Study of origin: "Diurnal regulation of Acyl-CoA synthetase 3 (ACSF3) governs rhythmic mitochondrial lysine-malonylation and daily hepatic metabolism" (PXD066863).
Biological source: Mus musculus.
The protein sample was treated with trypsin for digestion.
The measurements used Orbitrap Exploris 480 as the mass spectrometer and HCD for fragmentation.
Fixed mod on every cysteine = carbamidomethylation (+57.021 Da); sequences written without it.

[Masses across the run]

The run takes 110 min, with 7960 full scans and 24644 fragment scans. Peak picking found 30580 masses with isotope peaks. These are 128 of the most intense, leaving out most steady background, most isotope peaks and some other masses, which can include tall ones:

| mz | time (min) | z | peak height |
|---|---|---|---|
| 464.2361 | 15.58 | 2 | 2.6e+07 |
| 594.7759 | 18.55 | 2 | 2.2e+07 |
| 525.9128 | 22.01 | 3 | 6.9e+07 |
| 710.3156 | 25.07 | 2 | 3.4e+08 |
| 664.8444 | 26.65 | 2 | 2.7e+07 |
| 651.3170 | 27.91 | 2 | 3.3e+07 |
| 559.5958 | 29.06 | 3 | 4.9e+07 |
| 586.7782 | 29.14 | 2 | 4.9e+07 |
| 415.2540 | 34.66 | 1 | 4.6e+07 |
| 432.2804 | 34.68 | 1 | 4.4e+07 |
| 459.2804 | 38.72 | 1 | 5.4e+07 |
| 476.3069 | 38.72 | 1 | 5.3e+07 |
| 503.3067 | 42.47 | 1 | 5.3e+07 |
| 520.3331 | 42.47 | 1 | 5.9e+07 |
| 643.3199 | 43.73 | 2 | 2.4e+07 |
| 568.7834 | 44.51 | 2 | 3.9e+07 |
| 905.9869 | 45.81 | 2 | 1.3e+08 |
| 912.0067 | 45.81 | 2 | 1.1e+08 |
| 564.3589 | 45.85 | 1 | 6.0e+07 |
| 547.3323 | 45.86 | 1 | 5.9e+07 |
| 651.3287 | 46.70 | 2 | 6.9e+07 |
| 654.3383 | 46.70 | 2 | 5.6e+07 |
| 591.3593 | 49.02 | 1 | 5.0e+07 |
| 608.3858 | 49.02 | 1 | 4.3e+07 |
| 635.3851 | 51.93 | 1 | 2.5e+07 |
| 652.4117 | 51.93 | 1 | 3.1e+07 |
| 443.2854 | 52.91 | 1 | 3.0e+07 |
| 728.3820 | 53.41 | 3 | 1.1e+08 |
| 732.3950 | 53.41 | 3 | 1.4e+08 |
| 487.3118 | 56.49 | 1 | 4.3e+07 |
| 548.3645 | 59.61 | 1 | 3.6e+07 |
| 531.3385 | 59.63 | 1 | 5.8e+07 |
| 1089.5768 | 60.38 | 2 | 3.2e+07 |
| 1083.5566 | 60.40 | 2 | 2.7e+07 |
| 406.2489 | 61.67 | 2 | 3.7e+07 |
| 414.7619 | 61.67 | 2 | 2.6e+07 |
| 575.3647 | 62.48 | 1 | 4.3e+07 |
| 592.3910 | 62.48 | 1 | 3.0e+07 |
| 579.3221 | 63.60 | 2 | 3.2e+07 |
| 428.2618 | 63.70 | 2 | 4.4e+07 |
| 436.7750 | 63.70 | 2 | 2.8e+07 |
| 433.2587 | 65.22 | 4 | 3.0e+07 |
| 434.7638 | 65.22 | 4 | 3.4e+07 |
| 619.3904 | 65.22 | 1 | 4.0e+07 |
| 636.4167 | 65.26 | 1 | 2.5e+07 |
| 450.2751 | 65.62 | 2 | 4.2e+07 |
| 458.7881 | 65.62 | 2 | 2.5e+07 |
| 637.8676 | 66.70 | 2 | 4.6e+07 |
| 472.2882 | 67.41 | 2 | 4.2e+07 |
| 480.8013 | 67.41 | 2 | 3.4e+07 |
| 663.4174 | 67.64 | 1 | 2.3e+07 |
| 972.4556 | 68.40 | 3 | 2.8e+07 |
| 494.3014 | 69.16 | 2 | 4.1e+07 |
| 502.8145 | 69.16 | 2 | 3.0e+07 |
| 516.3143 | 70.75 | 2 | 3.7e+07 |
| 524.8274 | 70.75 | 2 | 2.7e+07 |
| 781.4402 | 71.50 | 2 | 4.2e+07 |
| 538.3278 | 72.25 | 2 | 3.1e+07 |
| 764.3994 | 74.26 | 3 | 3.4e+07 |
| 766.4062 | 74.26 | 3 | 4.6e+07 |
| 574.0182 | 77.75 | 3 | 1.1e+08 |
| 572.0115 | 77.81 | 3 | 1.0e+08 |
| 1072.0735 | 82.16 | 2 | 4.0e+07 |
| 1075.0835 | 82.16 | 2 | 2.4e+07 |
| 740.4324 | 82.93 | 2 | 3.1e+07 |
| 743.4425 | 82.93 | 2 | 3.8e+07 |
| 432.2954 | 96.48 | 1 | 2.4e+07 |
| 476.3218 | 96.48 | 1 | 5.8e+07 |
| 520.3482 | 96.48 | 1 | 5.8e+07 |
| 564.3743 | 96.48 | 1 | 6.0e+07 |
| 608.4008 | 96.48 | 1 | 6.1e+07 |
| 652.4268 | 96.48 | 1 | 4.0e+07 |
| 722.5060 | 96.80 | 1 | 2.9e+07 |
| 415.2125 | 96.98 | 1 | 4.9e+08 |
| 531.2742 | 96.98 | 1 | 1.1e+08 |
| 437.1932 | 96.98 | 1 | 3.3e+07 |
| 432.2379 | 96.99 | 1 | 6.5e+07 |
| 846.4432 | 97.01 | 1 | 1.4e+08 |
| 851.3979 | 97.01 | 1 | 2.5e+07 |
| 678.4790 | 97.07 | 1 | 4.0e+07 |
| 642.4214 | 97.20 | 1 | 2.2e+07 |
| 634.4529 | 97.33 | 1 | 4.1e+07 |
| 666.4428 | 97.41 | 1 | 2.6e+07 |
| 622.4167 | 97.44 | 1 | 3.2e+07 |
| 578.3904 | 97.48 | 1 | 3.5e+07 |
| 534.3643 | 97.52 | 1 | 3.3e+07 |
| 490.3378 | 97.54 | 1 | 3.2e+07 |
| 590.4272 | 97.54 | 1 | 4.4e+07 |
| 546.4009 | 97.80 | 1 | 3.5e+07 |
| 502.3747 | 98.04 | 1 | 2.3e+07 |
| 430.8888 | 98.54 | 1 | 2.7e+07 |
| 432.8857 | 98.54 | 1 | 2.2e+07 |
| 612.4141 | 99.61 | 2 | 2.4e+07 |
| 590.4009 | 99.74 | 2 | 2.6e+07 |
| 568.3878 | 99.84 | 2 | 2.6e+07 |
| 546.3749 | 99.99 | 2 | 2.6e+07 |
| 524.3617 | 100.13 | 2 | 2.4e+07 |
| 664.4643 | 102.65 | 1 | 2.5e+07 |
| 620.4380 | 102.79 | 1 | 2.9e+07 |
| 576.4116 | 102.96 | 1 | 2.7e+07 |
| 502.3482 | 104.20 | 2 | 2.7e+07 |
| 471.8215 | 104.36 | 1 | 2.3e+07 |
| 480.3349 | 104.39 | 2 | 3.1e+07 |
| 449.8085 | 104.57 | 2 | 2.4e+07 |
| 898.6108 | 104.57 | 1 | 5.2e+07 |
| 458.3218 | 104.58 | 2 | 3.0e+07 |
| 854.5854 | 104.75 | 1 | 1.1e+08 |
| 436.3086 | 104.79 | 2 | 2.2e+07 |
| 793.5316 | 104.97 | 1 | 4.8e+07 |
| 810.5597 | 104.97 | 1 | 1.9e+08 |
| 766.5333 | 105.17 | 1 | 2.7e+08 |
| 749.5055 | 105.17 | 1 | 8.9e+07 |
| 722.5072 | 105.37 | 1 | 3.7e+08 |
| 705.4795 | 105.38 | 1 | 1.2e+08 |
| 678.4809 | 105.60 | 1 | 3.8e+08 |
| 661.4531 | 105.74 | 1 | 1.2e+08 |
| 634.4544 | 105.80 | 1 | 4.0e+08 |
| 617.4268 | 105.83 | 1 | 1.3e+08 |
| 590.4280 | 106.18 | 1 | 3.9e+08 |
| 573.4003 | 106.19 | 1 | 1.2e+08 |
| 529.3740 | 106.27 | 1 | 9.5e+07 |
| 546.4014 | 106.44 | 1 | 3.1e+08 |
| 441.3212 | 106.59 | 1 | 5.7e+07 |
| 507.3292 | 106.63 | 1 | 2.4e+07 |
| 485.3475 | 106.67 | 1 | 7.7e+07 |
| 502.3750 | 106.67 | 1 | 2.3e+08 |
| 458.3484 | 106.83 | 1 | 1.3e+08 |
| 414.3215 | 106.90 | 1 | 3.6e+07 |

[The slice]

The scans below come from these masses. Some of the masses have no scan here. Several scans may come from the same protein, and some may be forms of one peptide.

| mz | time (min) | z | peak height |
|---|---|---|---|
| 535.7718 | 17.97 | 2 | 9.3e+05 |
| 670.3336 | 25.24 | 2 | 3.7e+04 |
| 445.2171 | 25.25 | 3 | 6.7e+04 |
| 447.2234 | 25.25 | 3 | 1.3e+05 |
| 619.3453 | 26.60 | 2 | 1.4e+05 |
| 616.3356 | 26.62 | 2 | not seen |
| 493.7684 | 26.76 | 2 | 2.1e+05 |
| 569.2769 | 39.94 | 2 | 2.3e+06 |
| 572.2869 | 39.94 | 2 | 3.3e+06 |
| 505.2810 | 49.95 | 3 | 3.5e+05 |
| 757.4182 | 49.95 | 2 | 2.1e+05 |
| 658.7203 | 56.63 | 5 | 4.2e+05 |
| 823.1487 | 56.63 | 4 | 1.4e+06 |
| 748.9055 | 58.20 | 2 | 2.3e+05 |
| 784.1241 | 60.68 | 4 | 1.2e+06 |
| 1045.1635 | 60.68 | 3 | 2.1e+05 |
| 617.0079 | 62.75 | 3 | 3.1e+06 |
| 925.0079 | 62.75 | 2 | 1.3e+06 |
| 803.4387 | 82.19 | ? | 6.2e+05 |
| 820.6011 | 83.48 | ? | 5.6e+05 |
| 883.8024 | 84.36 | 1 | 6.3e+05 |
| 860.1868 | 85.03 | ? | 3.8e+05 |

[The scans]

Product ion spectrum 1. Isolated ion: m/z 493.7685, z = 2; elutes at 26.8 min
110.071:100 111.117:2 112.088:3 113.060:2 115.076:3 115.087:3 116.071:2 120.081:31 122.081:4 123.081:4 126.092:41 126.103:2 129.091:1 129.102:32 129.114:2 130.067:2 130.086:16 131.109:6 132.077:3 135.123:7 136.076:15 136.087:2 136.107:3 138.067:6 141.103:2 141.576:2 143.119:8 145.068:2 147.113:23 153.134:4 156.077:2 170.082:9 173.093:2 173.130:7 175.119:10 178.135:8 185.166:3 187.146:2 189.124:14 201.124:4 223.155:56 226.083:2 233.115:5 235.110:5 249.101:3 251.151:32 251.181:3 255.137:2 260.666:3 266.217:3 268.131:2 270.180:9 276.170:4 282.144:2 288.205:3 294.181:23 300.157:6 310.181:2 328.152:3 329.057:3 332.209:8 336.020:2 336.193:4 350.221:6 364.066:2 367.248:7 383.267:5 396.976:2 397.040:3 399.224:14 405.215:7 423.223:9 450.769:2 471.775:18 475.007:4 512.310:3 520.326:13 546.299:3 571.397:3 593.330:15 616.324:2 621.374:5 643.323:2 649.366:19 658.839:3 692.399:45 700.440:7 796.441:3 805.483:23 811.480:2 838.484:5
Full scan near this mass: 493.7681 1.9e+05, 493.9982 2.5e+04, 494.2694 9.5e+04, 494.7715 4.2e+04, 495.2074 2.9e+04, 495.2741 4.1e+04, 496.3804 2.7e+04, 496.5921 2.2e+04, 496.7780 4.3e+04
Fragment matches: [(147.11, "y1"), (294.18, "y2"), (423.22, "y3"), (251.15, "b2"), (350.22, "b3"), (129.10, "y1-H2O"), (130.09, "y1-NH3"), (276.17, "y2-H2O"), (405.22, "y3-H2O"), (332.21, "b3-H2O"), (546.30, "b4-H2O"), (223.16, "a2"), (110.07, "H immonium"), (120.08, "F immonium")]
Peptide matches:
1) HIVK[Malonyl]EFK [95%]

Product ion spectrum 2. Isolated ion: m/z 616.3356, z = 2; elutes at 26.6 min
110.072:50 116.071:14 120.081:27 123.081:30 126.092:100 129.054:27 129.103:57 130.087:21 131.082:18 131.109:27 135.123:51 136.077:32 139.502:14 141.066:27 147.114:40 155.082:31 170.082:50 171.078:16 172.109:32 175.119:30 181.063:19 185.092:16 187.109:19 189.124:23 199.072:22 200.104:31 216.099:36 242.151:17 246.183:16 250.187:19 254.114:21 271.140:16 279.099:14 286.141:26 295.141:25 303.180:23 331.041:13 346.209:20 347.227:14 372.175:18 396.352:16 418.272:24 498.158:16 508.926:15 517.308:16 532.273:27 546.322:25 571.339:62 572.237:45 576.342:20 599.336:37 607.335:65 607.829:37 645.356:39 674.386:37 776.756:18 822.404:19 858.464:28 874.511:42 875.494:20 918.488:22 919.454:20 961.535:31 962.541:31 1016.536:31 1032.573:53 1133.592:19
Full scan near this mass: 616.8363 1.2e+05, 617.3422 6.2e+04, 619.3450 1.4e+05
Fragment matches: [(147.11, "y1"), (347.23, "y3"), (418.27, "y4"), (546.32, "y5"), (674.39, "y6"), (874.51, "y8"), (961.54, "y9"), (1032.57, "y10"), (200.10, "b2"), (271.14, "b3"), (129.10, "y1-H2O"), (130.09, "y1-NH3"), (254.11, "b3-NH3"), (172.11, "a2"), (607.34, "prec-H2O 2+"), (607.83, "prec-NH3 2+"), (962.54, "y9 isotope")]
Peptide matches:
1) QAASSLQQASLK [99%]

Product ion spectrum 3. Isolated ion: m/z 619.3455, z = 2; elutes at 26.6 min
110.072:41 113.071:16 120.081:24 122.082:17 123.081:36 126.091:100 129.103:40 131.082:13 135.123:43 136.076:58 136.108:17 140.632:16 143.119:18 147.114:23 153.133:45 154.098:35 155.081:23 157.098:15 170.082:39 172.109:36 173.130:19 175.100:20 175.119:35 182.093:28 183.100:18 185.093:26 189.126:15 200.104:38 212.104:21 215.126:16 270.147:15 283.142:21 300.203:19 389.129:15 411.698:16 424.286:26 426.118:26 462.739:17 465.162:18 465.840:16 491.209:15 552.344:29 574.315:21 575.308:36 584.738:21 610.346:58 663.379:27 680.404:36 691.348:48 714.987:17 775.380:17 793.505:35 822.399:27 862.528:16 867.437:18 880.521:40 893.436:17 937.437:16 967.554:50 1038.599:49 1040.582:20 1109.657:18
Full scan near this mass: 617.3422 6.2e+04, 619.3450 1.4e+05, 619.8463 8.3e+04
Against scan 2, this peptide measures about 6.02 Da heavier. The peaks in common include scan 2's b2. Shifted by that mass: scan 2's y1 to 153.13, y4 to 424.29, y5 to 552.34, y6 to 680.40, y8 to 880.52.
Fragment matches: [(153.13, "y1"), (424.29, "y4"), (552.34, "y5"), (680.40, "y6"), (880.52, "y8"), (967.55, "y9"), (1038.60, "y10"), (200.10, "b2"), (135.12, "y1-H2O"), (136.11, "y1-NH3"), (663.38, "y6-NH3"), (182.09, "b2-H2O"), (867.44, "b9-H2O"), (172.11, "a2"), (610.35, "prec-H2O 2+")]
Peptide matches:
1) QAASSLQQASLK[Label:13C(6)] [99%]

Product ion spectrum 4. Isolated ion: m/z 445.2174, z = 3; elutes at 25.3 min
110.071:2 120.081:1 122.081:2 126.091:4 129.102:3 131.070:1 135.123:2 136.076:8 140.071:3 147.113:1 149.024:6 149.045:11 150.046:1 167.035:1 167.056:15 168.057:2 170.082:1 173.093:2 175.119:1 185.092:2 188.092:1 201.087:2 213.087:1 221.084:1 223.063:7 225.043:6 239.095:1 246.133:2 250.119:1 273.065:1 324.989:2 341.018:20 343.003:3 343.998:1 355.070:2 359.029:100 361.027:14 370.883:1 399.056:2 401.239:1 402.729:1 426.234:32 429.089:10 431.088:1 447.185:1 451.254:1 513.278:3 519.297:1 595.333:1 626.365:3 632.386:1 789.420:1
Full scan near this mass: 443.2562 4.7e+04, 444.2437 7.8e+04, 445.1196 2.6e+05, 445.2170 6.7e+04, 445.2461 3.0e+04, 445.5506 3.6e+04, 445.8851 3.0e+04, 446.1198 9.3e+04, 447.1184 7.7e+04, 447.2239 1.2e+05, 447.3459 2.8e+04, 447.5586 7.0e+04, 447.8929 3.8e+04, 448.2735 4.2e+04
Fragment matches: [(147.11, "y1"), (513.28, "y5"), (626.37, "y6"), (789.42, "y7"), (129.10, "y1-H2O"), (213.09, "b2-H2O"), (110.07, "H immonium"), (136.08, "Y immonium")]
Peptide matches:
1) ETAENYLGHTAK [90%]

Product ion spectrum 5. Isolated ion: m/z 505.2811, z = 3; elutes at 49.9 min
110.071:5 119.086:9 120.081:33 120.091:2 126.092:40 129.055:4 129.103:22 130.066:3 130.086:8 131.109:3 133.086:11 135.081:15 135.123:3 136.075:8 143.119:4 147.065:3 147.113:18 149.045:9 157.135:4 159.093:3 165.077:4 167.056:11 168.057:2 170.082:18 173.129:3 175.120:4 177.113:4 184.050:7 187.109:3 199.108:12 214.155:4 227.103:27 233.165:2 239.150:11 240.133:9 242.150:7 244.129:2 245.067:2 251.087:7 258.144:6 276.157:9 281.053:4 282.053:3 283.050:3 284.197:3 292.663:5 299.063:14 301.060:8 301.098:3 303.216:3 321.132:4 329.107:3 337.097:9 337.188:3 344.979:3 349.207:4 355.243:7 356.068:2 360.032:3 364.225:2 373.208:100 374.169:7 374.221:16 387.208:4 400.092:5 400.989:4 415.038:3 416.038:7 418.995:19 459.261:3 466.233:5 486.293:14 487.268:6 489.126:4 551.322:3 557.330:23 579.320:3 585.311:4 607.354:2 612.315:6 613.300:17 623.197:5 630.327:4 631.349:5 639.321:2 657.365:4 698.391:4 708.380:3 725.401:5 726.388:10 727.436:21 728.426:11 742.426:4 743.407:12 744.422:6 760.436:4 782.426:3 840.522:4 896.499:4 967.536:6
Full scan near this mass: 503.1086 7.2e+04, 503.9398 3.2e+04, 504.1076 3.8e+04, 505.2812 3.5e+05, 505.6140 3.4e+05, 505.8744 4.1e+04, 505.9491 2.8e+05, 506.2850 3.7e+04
Fragment matches: [(147.11, "y1"), (276.16, "y2"), (373.21, "y3"), (187.11, "y3 2+"), (486.29, "y4"), (557.33, "y5"), (630.33, "b5"), (743.41, "b6"), (129.10, "y1-H2O"), (130.09, "y1-NH3"), (258.14, "y2-H2O"), (130.07, "y2-NH3 2+"), (239.15, "b2-H2O"), (240.13, "b2-NH3"), (120.08, "b2-H2O 2+"), (337.19, "b3-NH3"), (466.23, "b4-NH3"), (612.32, "b5-H2O"), (613.30, "b5-NH3"), (725.40, "b6-H2O"), (726.39, "b6-NH3"), (374.17, "int. PEF")]
Peptide matches:
1) QKPEFLK[Malonyl]AIPEK [99%]

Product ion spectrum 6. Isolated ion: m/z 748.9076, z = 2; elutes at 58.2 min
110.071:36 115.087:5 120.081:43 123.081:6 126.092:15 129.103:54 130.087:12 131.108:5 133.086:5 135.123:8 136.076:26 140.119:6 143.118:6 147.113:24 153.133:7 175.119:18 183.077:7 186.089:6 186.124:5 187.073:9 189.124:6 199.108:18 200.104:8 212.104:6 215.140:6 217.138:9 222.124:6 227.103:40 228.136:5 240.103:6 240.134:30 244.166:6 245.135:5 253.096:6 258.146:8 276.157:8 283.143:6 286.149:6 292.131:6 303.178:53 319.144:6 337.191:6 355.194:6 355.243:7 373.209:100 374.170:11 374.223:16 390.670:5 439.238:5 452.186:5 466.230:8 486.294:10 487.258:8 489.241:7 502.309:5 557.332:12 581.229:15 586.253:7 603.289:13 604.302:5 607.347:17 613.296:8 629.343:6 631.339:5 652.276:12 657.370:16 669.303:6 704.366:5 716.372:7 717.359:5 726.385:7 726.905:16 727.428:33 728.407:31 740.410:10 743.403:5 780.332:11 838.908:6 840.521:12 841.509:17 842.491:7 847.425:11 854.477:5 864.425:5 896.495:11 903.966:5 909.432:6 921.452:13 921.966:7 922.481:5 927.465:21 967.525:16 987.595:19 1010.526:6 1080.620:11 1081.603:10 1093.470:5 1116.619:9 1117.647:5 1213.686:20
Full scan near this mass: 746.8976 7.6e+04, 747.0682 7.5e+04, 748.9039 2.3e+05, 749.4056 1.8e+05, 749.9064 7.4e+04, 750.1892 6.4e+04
Compared with scan 5, this peptide measures about 17.02 Da lighter. Recurring here: that scan's y1, y2, y3, y4 and y5. Moved by the same mass: that scan's b5 to 613.30, b6 to 726.39.
Fragment matches: [(147.11, "y1"), (276.16, "y2"), (373.21, "y3"), (486.29, "y4"), (557.33, "y5"), (629.34, "y10 2+"), (240.13, "b2"), (337.19, "b3"), (466.23, "b4"), (613.30, "b5"), (726.39, "b6"), (129.10, "y1-H2O"), (130.09, "y1-NH3"), (258.15, "y2-H2O"), (355.19, "y3-H2O"), (222.12, "b2-H2O"), (922.48, "b7-H2O"), (374.17, "int. PEF"), (487.26, "int. PEFL"), (604.30, "int. EFLK[Malonyl]"), (120.08, "F immonium")]
Peptide matches:
1) [Gln->pyro-Glu]-QKPEFLK[Malonyl]AIPEK [99%]

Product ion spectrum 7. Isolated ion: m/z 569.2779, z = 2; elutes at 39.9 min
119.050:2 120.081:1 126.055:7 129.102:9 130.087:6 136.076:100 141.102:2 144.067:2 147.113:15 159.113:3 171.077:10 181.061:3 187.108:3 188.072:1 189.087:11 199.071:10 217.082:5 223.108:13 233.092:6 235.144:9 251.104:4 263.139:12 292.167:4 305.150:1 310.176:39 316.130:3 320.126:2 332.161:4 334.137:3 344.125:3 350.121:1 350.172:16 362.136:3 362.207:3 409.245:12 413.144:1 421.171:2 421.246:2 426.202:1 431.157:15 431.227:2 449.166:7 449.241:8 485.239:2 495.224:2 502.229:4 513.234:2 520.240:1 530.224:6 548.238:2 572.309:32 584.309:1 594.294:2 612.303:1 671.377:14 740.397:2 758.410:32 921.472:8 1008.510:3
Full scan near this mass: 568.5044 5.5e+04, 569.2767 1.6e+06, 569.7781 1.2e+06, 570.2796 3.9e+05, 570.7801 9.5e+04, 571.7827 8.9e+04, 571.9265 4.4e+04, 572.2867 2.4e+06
Fragment matches: [(147.11, "y1"), (310.18, "y2"), (409.25, "y3"), (572.31, "y4"), (671.38, "y5"), (758.41, "y6"), (921.47, "y7"), (1008.51, "y8"), (217.08, "b2"), (129.10, "y1-H2O"), (130.09, "y1-NH3"), (292.17, "y2-H2O"), (740.40, "y6-H2O"), (199.07, "b2-H2O"), (362.14, "b3-H2O"), (449.17, "b4-H2O"), (548.24, "b5-H2O"), (189.09, "a2"), (159.11, "int. SV-CO"), (187.11, "int. SV"), (223.11, "int. SY-CO"), (233.09, "int. SY-H2O"), (235.14, "int. VY-CO"), (251.10, "int. SY"), (263.14, "int. VY"), (332.16, "int. YSV-H2O"), (350.17, "int. YSV"), (362.21, "int. VYV"), (426.20, "int. YVY"), (449.24, "int. SVYV"), (513.23, "int. YSVY"), (136.08, "Y immonium")]
Peptide matches:
1) ESYSVYVYK [99%]

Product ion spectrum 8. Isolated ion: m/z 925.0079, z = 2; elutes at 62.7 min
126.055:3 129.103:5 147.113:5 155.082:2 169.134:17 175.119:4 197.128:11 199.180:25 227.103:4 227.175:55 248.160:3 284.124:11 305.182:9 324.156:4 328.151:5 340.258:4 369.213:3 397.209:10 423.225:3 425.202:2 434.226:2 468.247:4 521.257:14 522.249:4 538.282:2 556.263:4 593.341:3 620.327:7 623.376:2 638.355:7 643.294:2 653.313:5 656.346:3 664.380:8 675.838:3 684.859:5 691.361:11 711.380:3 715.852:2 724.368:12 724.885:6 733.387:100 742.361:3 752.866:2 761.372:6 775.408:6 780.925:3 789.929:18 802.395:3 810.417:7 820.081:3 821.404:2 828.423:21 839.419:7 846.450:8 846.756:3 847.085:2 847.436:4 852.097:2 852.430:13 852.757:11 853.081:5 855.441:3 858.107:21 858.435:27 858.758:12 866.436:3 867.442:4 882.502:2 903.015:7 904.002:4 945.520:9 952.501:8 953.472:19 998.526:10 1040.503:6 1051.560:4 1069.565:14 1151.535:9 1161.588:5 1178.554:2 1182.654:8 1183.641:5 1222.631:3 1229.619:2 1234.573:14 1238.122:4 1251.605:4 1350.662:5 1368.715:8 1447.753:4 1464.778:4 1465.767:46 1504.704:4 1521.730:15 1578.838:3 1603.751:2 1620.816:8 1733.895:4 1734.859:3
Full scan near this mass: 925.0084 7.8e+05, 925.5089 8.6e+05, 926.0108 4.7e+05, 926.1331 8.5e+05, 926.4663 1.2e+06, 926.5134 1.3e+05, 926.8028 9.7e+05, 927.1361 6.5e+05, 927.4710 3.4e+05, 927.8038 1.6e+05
Fragment matches: [(147.11, "y1"), (248.16, "y2"), (305.18, "y3"), (434.23, "y4"), (521.26, "y5"), (620.33, "y6"), (691.36, "y7"), (828.42, "y8"), (227.18, "b2"), (340.26, "b3"), (623.38, "b6"), (129.10, "y1-H2O"), (810.42, "y8-H2O"), (199.18, "a2")]
Peptide matches:
1) LLLPGELAK[Malonyl]HAVSEGTK [99%]

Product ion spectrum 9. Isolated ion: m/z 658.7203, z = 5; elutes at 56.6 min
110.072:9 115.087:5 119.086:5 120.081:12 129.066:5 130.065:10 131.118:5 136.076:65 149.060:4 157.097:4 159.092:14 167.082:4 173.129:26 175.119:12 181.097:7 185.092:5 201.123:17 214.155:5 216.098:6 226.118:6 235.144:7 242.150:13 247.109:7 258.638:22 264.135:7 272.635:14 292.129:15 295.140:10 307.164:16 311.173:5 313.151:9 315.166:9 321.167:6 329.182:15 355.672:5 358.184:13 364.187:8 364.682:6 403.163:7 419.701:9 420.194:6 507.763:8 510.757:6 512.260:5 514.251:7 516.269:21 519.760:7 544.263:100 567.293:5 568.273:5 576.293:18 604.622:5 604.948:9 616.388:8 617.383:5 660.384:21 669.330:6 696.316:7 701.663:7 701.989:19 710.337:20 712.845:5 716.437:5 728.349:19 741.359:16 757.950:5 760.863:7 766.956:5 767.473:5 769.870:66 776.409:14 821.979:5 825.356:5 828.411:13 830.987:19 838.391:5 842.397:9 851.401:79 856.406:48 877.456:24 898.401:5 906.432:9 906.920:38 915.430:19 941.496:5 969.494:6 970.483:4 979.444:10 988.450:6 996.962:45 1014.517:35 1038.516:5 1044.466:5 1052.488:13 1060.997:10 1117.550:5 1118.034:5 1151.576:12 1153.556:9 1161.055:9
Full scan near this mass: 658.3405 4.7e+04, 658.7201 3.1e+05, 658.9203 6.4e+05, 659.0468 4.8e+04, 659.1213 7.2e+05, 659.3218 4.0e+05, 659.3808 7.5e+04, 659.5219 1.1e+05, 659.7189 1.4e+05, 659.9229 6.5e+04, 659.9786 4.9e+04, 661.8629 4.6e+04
Fragment matches: [(175.12, "y1"), (776.41, "y7"), (877.46, "y8"), (1014.52, "y9"), (507.76, "y9 2+"), (1151.58, "y10"), (576.29, "y10 2+"), (669.33, "y11 2+"), (712.85, "y12 2+"), (741.36, "y13 2+"), (769.87, "y14 2+"), (851.40, "y15 2+"), (915.43, "y16 2+"), (996.96, "y17 2+"), (1061.00, "y18 2+"), (1161.06, "y20 2+"), (358.18, "b3"), (544.26, "b4"), (272.64, "b4 2+"), (728.35, "b6"), (364.68, "b6 2+"), (856.41, "b7"), (969.49, "b8"), (760.86, "y14-H2O 2+"), (842.40, "y15-H2O 2+"), (906.43, "y16-H2O 2+"), (906.92, "y16-NH3 2+"), (988.45, "y17-NH3 2+"), (1052.49, "y18-NH3 2+"), (710.34, "b6-H2O"), (355.67, "b6-H2O 2+"), (838.39, "b7-H2O"), (419.70, "b7-H2O 2+"), (420.19, "b7-NH3 2+"), (1038.52, "b9-H2O"), (519.76, "b9-H2O 2+"), (516.27, "a4"), (828.41, "a7"), (941.50, "a8"), (157.10, "int. PS-CO"), (167.08, "int. PS-H2O"), (173.13, "int. IS-CO"), (185.09, "int. PS"), (201.12, "int. IS"), (214.16, "int. QI-CO"), (216.10, "int. SQ"), (242.15, "int. QI"), (264.14, "int. QY-CO"), (292.13, "int. QY"), (295.14, "int. PSQ-H2O"), (311.17, "int. SQI-H2O"), (313.15, "int. PSQ"), (329.18, "int. SQI"), (110.07, "H immonium"), (136.08, "Y immonium"), (159.09, "W immonium")]
Peptide matches:
1) RNSWPSQISLQYQYGGSWHHTCGGTLIR [99%]

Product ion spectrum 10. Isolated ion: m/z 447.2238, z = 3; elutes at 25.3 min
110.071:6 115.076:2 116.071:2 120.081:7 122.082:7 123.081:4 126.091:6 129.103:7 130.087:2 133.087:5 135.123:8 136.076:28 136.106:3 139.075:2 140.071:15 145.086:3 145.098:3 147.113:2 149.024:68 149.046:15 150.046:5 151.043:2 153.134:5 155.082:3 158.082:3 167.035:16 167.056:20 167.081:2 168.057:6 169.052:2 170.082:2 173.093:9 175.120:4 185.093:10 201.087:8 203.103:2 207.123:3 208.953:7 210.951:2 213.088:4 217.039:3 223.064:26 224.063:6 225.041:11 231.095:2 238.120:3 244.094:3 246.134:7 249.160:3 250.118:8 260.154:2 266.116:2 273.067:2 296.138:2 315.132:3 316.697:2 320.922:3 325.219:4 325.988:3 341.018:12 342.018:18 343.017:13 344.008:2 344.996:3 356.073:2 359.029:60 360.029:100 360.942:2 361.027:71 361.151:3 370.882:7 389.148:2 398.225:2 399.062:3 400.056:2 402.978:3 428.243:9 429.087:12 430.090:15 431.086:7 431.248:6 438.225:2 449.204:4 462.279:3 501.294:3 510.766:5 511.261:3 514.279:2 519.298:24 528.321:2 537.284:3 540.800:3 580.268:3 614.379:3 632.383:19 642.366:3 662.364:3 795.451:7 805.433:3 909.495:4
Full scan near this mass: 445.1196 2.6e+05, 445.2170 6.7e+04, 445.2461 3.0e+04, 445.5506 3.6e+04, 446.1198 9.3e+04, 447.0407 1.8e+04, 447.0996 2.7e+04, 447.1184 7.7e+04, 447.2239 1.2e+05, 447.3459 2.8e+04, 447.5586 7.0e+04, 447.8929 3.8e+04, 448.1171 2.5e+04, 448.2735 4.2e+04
Relative to scan 4, this peptide measures about 6.02 Da heavier. Moved by the same mass: that scan's y1 to 153.13, y5 to 519.30, y6 to 632.38, y7 to 795.45.
Fragment matches: [(153.13, "y1"), (325.22, "y3"), (462.28, "y4"), (519.30, "y5"), (260.15, "y5 2+"), (632.38, "y6"), (316.70, "y6 2+"), (795.45, "y7"), (398.23, "y7 2+"), (909.50, "y8"), (231.10, "b2"), (135.12, "y1-H2O"), (136.11, "y1-NH3"), (501.29, "y5-H2O"), (614.38, "y6-H2O"), (510.77, "y9-H2O 2+"), (511.26, "y9-NH3 2+"), (213.09, "b2-H2O"), (203.10, "a2"), (110.07, "H immonium"), (136.08, "Y immonium")]
Peptide matches:
1) ETAENYLGHTAK[Label:13C(6)] [95%]

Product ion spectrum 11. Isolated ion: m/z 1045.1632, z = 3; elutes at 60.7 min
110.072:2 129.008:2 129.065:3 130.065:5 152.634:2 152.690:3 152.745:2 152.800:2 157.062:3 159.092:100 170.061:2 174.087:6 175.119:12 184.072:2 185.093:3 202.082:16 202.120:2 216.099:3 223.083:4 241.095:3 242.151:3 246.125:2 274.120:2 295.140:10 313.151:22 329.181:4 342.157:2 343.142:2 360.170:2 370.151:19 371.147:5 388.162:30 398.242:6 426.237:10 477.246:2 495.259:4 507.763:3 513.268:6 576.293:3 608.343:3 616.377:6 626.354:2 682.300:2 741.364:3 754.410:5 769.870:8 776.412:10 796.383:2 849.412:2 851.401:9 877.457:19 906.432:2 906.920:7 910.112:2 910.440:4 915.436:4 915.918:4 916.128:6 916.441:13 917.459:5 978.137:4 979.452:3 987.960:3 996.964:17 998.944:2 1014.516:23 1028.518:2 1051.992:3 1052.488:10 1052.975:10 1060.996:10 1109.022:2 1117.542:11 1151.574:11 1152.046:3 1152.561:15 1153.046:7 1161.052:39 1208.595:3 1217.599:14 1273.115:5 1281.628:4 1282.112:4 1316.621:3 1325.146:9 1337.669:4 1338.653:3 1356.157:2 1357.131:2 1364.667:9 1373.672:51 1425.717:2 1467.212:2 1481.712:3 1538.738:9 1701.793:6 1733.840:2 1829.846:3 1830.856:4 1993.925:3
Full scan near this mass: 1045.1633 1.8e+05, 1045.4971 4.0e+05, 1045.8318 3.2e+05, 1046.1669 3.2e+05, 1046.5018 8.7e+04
Compared with scan 9, the neutral mass is about 156.10 Da lighter. Shared peaks include that scan's y10 2+, y13 2+, y14 2+, y15 2+, y16 2+, y17 2+, y18 2+ and y20 2+. Shifted by that mass: scan 9's b3 to 202.08 (b2 here), b4 to 388.16 (b3 here).
Fragment matches: [(175.12, "y1"), (616.38, "y6"), (776.41, "y7"), (877.46, "y8"), (1014.52, "y9"), (507.76, "y9 2+"), (1151.57, "y10"), (576.29, "y10 2+"), (1337.67, "y11"), (1481.71, "y13"), (741.36, "y13 2+"), (1538.74, "y14"), (769.87, "y14 2+"), (1701.79, "y15"), (851.40, "y15 2+"), (1829.85, "y16"), (915.44, "y16 2+"), (996.96, "y17 2+"), (1061.00, "y18 2+"), (1117.54, "y19 2+"), (1161.05, "y20 2+"), (1217.60, "y21 2+"), (1281.63, "y22 2+"), (1325.15, "y23 2+"), (1373.67, "y24 2+"), (978.14, "y25 3+"), (202.08, "b2"), (388.16, "b3"), (906.43, "y16-H2O 2+"), (906.92, "y16-NH3 2+"), (987.96, "y17-H2O 2+"), (1052.49, "y18-NH3 2+"), (1109.02, "y19-NH3 2+"), (1152.05, "y20-H2O 2+"), (1208.60, "y21-H2O 2+"), (1273.12, "y22-NH3 2+"), (1316.62, "y23-NH3 2+"), (1364.67, "y24-H2O 2+"), (184.07, "b2-H2O"), (370.15, "b3-H2O"), (682.30, "b6-H2O"), (1051.99, "b18-NH3 2+"), (174.09, "a2"), (360.17, "a3"), (185.09, "int. PS"), (216.10, "int. SQ"), (242.15, "int. QI"), (246.13, "int. SW-CO"), (274.12, "int. SW"), (295.14, "int. PSQ-H2O"), (313.15, "int. PSQ"), (329.18, "int. SQI"), (426.24, "int. PSQI"), (513.27, "int. PSQIS"), (626.35, "int. PSQISL"), (110.07, "H immonium"), (159.09, "W immonium"), (1830.86, "y16 isotope")]
Peptide matches:
1) NSWPSQISLQYQYGGSWHHTCGGTLIR [99%]

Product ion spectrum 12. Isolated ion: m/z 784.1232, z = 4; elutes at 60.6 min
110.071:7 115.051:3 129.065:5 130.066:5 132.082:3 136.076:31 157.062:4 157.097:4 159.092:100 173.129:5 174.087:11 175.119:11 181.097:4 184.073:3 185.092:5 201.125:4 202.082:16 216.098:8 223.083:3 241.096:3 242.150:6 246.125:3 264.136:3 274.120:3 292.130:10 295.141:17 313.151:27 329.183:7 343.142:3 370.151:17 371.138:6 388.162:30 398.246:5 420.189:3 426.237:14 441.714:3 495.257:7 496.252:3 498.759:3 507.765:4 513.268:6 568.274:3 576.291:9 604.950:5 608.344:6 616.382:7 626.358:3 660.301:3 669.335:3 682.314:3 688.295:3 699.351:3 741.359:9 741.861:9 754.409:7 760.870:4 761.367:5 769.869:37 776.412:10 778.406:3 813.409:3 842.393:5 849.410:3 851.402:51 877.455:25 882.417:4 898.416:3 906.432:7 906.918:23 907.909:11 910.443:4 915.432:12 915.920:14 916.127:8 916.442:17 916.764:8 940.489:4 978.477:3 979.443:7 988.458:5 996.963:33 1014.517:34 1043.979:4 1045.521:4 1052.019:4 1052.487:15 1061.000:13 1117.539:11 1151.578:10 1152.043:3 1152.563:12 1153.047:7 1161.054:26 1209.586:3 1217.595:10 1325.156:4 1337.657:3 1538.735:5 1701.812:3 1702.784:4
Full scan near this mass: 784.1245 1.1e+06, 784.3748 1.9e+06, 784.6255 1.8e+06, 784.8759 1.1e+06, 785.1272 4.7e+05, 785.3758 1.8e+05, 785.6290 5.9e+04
Same neutral mass as scan 11, at another charge and at about the same time. The peaks in common include that scan's y15 2+, y16 2+, y17 2+, y18 2+, y19 2+, y20 2+, y21 2+ and y23 2+.
Fragment matches: [(175.12, "y1"), (616.38, "y6"), (776.41, "y7"), (877.46, "y8"), (1014.52, "y9"), (507.77, "y9 2+"), (1151.58, "y10"), (576.29, "y10 2+"), (1337.66, "y11"), (669.34, "y11 2+"), (741.36, "y13 2+"), (1538.74, "y14"), (769.87, "y14 2+"), (1701.81, "y15"), (851.40, "y15 2+"), (915.43, "y16 2+"), (996.96, "y17 2+"), (1061.00, "y18 2+"), (1117.54, "y19 2+"), (1161.05, "y20 2+"), (1217.60, "y21 2+"), (1325.16, "y23 2+"), (916.13, "y24 3+"), (202.08, "b2"), (388.16, "b3"), (498.76, "y9-H2O 2+"), (760.87, "y14-H2O 2+"), (761.37, "y14-NH3 2+"), (842.39, "y15-H2O 2+"), (906.43, "y16-H2O 2+"), (906.92, "y16-NH3 2+"), (988.46, "y17-NH3 2+"), (1052.49, "y18-NH3 2+"), (1152.04, "y20-H2O 2+"), (184.07, "b2-H2O"), (370.15, "b3-H2O"), (371.14, "b3-NH3"), (882.42, "b8-H2O"), (174.09, "a2"), (115.05, "int. GG"), (157.10, "int. PS-CO"), (173.13, "int. IS-CO"), (185.09, "int. PS"), (201.13, "int. IS"), (216.10, "int. SQ"), (242.15, "int. QI"), (246.13, "int. SW-CO"), (264.14, "int. QY-CO"), (274.12, "int. SW"), (292.13, "int. QY"), (295.14, "int. PSQ-H2O"), (313.15, "int. PSQ"), (329.18, "int. SQI"), (420.19, "int. QYQ"), (426.24, "int. PSQI"), (513.27, "int. PSQIS"), (626.36, "int. PSQISL"), (110.07, "H immonium"), (136.08, "Y immonium"), (159.09, "W immonium"), (741.86, "y13 2+ isotope")]
Peptide matches:
1) NSWPSQISLQYQYGGSWHHTCGGTLIR [99%]

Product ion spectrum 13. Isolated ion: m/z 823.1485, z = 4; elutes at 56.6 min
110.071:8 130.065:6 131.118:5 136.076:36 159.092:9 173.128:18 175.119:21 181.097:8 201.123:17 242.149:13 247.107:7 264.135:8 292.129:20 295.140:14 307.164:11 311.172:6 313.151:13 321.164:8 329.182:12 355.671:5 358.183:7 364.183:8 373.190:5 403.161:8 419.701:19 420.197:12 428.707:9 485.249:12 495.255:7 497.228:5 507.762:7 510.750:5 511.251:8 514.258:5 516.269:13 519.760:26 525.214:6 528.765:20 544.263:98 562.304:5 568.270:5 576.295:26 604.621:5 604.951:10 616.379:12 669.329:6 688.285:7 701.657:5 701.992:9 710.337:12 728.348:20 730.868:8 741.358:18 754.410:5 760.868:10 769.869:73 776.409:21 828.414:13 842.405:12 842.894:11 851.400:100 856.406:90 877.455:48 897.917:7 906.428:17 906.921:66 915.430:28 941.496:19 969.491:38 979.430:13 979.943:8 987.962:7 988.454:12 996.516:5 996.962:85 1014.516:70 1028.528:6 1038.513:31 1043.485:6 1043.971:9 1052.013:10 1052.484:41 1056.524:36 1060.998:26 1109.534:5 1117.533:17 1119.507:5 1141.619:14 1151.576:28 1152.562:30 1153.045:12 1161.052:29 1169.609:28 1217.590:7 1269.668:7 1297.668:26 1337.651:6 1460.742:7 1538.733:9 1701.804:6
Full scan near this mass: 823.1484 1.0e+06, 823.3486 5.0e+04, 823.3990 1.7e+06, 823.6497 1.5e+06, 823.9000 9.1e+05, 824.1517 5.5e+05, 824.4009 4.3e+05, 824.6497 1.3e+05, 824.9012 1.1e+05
The same neutral mass as scan 9, in a different charge state and at about the same time. Recurring here: that scan's y11 2+, y13 2+, y14 2+, y15 2+, y16 2+, y17 2+, y18 2+ and y20 2+.
Fragment matches: [(175.12, "y1"), (616.38, "y6"), (776.41, "y7"), (877.46, "y8"), (1014.52, "y9"), (507.76, "y9 2+"), (1151.58, "y10"), (576.30, "y10 2+"), (1337.65, "y11"), (669.33, "y11 2+"), (741.36, "y13 2+"), (1538.73, "y14"), (769.87, "y14 2+"), (1701.80, "y15"), (851.40, "y15 2+"), (915.43, "y16 2+"), (996.96, "y17 2+"), (1061.00, "y18 2+"), (1117.53, "y19 2+"), (1161.05, "y20 2+"), (1217.59, "y21 2+"), (358.18, "b3"), (544.26, "b4"), (321.16, "b5 2+"), (728.35, "b6"), (856.41, "b7"), (428.71, "b7 2+"), (969.49, "b8"), (485.25, "b8 2+"), (1056.52, "b9"), (528.77, "b9 2+"), (1169.61, "b10"), (1297.67, "b11"), (1460.74, "b12"), (730.87, "b12 2+"), (760.87, "y14-H2O 2+"), (842.89, "y15-NH3 2+"), (906.43, "y16-H2O 2+"), (906.92, "y16-NH3 2+"), (987.96, "y17-H2O 2+"), (988.45, "y17-NH3 2+"), (1052.48, "y18-NH3 2+"), (710.34, "b6-H2O"), (355.67, "b6-H2O 2+"), (419.70, "b7-H2O 2+"), (420.20, "b7-NH3 2+"), (1038.51, "b9-H2O"), (519.76, "b9-H2O 2+"), (516.27, "a4"), (828.41, "a7"), (941.50, "a8"), (1028.53, "a9"), (1141.62, "a10"), (1269.67, "a11"), (173.13, "int. IS-CO"), (201.12, "int. IS"), (242.15, "int. QI"), (264.14, "int. QY-CO"), (292.13, "int. QY"), (295.14, "int. PSQ-H2O"), (311.17, "int. SQI-H2O"), (313.15, "int. PSQ"), (329.18, "int. SQI"), (110.07, "H immonium"), (136.08, "Y immonium"), (159.09, "W immonium")]
Peptide matches:
1) RNSWPSQISLQYQYGGSWHHTCGGTLIR [99%]

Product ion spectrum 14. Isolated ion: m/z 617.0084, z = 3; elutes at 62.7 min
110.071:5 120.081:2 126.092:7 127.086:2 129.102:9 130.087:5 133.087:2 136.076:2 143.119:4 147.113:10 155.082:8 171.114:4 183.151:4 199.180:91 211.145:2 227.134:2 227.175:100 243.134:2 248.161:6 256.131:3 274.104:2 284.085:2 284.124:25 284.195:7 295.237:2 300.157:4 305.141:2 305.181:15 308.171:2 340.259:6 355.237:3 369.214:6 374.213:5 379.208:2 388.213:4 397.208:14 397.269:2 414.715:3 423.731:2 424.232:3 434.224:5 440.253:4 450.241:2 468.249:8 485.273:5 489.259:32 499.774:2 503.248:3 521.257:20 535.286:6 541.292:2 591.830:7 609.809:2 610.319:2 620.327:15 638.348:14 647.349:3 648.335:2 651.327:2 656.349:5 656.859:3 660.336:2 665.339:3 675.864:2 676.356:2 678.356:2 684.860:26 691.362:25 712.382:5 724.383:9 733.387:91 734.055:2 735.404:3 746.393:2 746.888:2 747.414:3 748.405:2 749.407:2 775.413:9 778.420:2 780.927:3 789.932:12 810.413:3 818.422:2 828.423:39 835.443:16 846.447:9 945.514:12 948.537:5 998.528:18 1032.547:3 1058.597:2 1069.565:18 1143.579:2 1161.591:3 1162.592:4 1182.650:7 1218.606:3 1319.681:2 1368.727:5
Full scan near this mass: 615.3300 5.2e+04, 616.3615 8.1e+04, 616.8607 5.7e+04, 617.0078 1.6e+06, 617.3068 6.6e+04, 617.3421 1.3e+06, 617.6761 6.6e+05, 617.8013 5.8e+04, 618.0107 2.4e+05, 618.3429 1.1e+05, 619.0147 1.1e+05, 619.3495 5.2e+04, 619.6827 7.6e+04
Same neutral mass as scan 8, at another charge and at about the same time. Recurring here: scan 8's y1, y2, y3, y4, y5, y6, y7 and y8.
Fragment matches: [(147.11, "y1"), (248.16, "y2"), (305.18, "y3"), (434.22, "y4"), (521.26, "y5"), (620.33, "y6"), (691.36, "y7"), (828.42, "y8"), (414.72, "y8 2+"), (227.18, "b2"), (340.26, "b3"), (129.10, "y1-H2O"), (130.09, "y1-NH3"), (503.25, "y5-H2O"), (810.41, "y8-H2O"), (199.18, "a2"), (274.10, "int. SEG"), (284.12, "int. PGE"), (300.16, "int. GEL"), (308.17, "int. HAV"), (397.21, "int. LPGE"), (468.25, "int. PGELA"), (110.07, "H immonium")]
Peptide matches:
1) LLLPGELAK[Malonyl]HAVSEGTK [99%]

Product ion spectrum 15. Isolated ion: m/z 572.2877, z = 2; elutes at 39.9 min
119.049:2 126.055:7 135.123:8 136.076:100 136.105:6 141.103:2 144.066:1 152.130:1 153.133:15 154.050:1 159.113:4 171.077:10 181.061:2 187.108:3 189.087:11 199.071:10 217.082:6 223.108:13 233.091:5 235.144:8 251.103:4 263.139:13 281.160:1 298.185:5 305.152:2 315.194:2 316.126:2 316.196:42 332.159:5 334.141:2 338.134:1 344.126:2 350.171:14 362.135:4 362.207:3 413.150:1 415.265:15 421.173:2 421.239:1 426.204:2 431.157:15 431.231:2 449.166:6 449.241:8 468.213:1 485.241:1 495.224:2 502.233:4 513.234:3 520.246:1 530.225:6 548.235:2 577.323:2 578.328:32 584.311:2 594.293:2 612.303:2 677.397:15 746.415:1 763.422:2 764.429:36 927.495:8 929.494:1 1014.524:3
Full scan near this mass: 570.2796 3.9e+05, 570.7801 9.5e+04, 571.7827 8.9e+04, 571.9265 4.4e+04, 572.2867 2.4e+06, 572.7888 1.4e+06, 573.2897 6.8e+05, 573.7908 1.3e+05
Against scan 7, this peptide measures about 6.02 Da heavier. Shared peaks include that scan's b2. Shifted by that mass: scan 7's y1 to 153.13, y2 to 316.20, y3 to 415.27, y4 to 578.33, y5 to 677.40.
Fragment matches: [(153.13, "y1"), (316.20, "y2"), (415.27, "y3"), (578.33, "y4"), (677.40, "y5"), (764.43, "y6"), (927.50, "y7"), (1014.52, "y8"), (217.08, "b2"), (135.12, "y1-H2O"), (136.11, "y1-NH3"), (298.19, "y2-H2O"), (746.42, "y6-H2O"), (199.07, "b2-H2O"), (362.14, "b3-H2O"), (449.17, "b4-H2O"), (548.24, "b5-H2O"), (189.09, "a2"), (159.11, "int. SV-CO"), (187.11, "int. SV"), (223.11, "int. SY-CO"), (233.09, "int. SY-H2O"), (235.14, "int. VY-CO"), (251.10, "int. SY"), (263.14, "int. VY"), (332.16, "int. YSV-H2O"), (338.13, "int. SYS"), (350.17, "int. YSV"), (362.21, "int. VYV"), (426.20, "int. YVY"), (449.24, "int. SVYV"), (513.23, "int. YSVY"), (136.08, "Y immonium")]
Peptide matches:
1) ESYSVYVYK[Label:13C(6)] [99%]

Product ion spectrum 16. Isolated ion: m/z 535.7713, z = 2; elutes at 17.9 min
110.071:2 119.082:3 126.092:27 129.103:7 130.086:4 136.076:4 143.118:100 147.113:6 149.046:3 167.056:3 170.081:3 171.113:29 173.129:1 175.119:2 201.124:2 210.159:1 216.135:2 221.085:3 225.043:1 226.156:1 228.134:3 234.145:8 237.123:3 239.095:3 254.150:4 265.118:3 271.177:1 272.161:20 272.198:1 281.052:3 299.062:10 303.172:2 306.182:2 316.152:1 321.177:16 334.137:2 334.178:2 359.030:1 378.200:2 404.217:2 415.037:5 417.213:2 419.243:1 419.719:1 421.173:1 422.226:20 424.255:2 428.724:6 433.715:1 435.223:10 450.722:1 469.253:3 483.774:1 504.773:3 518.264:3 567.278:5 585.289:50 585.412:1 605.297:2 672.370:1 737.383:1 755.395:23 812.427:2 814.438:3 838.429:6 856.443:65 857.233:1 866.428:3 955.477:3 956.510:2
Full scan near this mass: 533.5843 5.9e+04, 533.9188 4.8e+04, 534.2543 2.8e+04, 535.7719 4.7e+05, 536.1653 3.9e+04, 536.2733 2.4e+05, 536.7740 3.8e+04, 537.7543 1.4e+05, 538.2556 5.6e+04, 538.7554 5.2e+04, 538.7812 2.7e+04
Fragment matches: [(147.11, "y1"), (234.15, "y2"), (321.18, "y3"), (422.23, "y4"), (585.29, "y5"), (450.72, "y7 2+"), (171.11, "b2"), (272.16, "b3"), (129.10, "y1-H2O"), (130.09, "y1-NH3"), (216.14, "y2-H2O"), (404.22, "y4-H2O"), (567.28, "y5-H2O"), (254.15, "b3-H2O"), (143.12, "a2"), (173.13, "int. VT-CO"), (201.12, "int. VT"), (237.12, "int. YT-CO"), (265.12, "int. YT"), (316.15, "int. TK[Malonyl]"), (136.08, "Y immonium")]
Peptide matches:
1) AVTK[Malonyl]YTSSK [99%]

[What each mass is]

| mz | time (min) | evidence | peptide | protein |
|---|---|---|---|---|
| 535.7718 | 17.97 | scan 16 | AVTK[Malonyl]YTSSK | H2bc4 (or a close relative) |
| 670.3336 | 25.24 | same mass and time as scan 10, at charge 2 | ETAENYLGHTAK[Label:13C(6)] | Hspa9 |
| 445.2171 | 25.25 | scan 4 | ETAENYLGHTAK | Hspa9 |
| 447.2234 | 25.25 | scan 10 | ETAENYLGHTAK[Label:13C(6)] | Hspa9 |
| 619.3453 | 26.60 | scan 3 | QAASSLQQASLK[Label:13C(6)] | Hspa9 |
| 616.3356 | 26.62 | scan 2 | QAASSLQQASLK | Hspa9 |
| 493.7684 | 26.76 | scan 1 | HIVK[Malonyl]EFK | Hspa9 |
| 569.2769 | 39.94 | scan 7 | ESYSVYVYK | H2bc4 (or a close relative) |
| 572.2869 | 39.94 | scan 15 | ESYSVYVYK[Label:13C(6)] | H2bc4 (or a close relative) |
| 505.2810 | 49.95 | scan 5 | QKPEFLK[Malonyl]AIPEK | Gstm3 |
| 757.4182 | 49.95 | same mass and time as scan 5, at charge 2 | QKPEFLK[Malonyl]AIPEK | Gstm3 |
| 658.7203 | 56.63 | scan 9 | RNSWPSQISLQYQYGGSWHHTCGGTLIR | Cela1 |
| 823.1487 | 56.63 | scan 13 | RNSWPSQISLQYQYGGSWHHTCGGTLIR | Cela1 |
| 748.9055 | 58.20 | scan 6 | [Gln->pyro-Glu]-QKPEFLK[Malonyl]AIPEK | Gstm3 |
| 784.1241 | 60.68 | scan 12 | NSWPSQISLQYQYGGSWHHTCGGTLIR | Cela1 |
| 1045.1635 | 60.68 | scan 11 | NSWPSQISLQYQYGGSWHHTCGGTLIR | Cela1 |
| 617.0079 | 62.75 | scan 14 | LLLPGELAK[Malonyl]HAVSEGTK | H2bc4 (or a close relative) |
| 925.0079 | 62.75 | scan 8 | LLLPGELAK[Malonyl]HAVSEGTK | H2bc4 (or a close relative) |
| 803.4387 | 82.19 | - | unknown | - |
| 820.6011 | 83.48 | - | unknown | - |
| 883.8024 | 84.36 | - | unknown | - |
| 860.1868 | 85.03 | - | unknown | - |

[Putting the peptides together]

- Scans 1, 2, 3, 4 and 10: 3 peptides of Stress-70 protein, mitochondrial (Hspa9, P38647). These scans cover residues 176-187, 285-291 and 635-646 of its 679 residues.
- Scans 7, 8, 14, 15 and 16: 3 peptides of Histone H2B type 1-C/E/G (H2bc4, Q6ZWY9). These scans cover residues 36-44 and 101-126 of its 126 residues. Each could also come from a close relative.
- Scans 9, 11, 12 and 13: 2 peptides of Chymotrypsin-like elastase family member 1 (Cela1, Q91X79). These scans cover residues 35-62 of its 266 residues.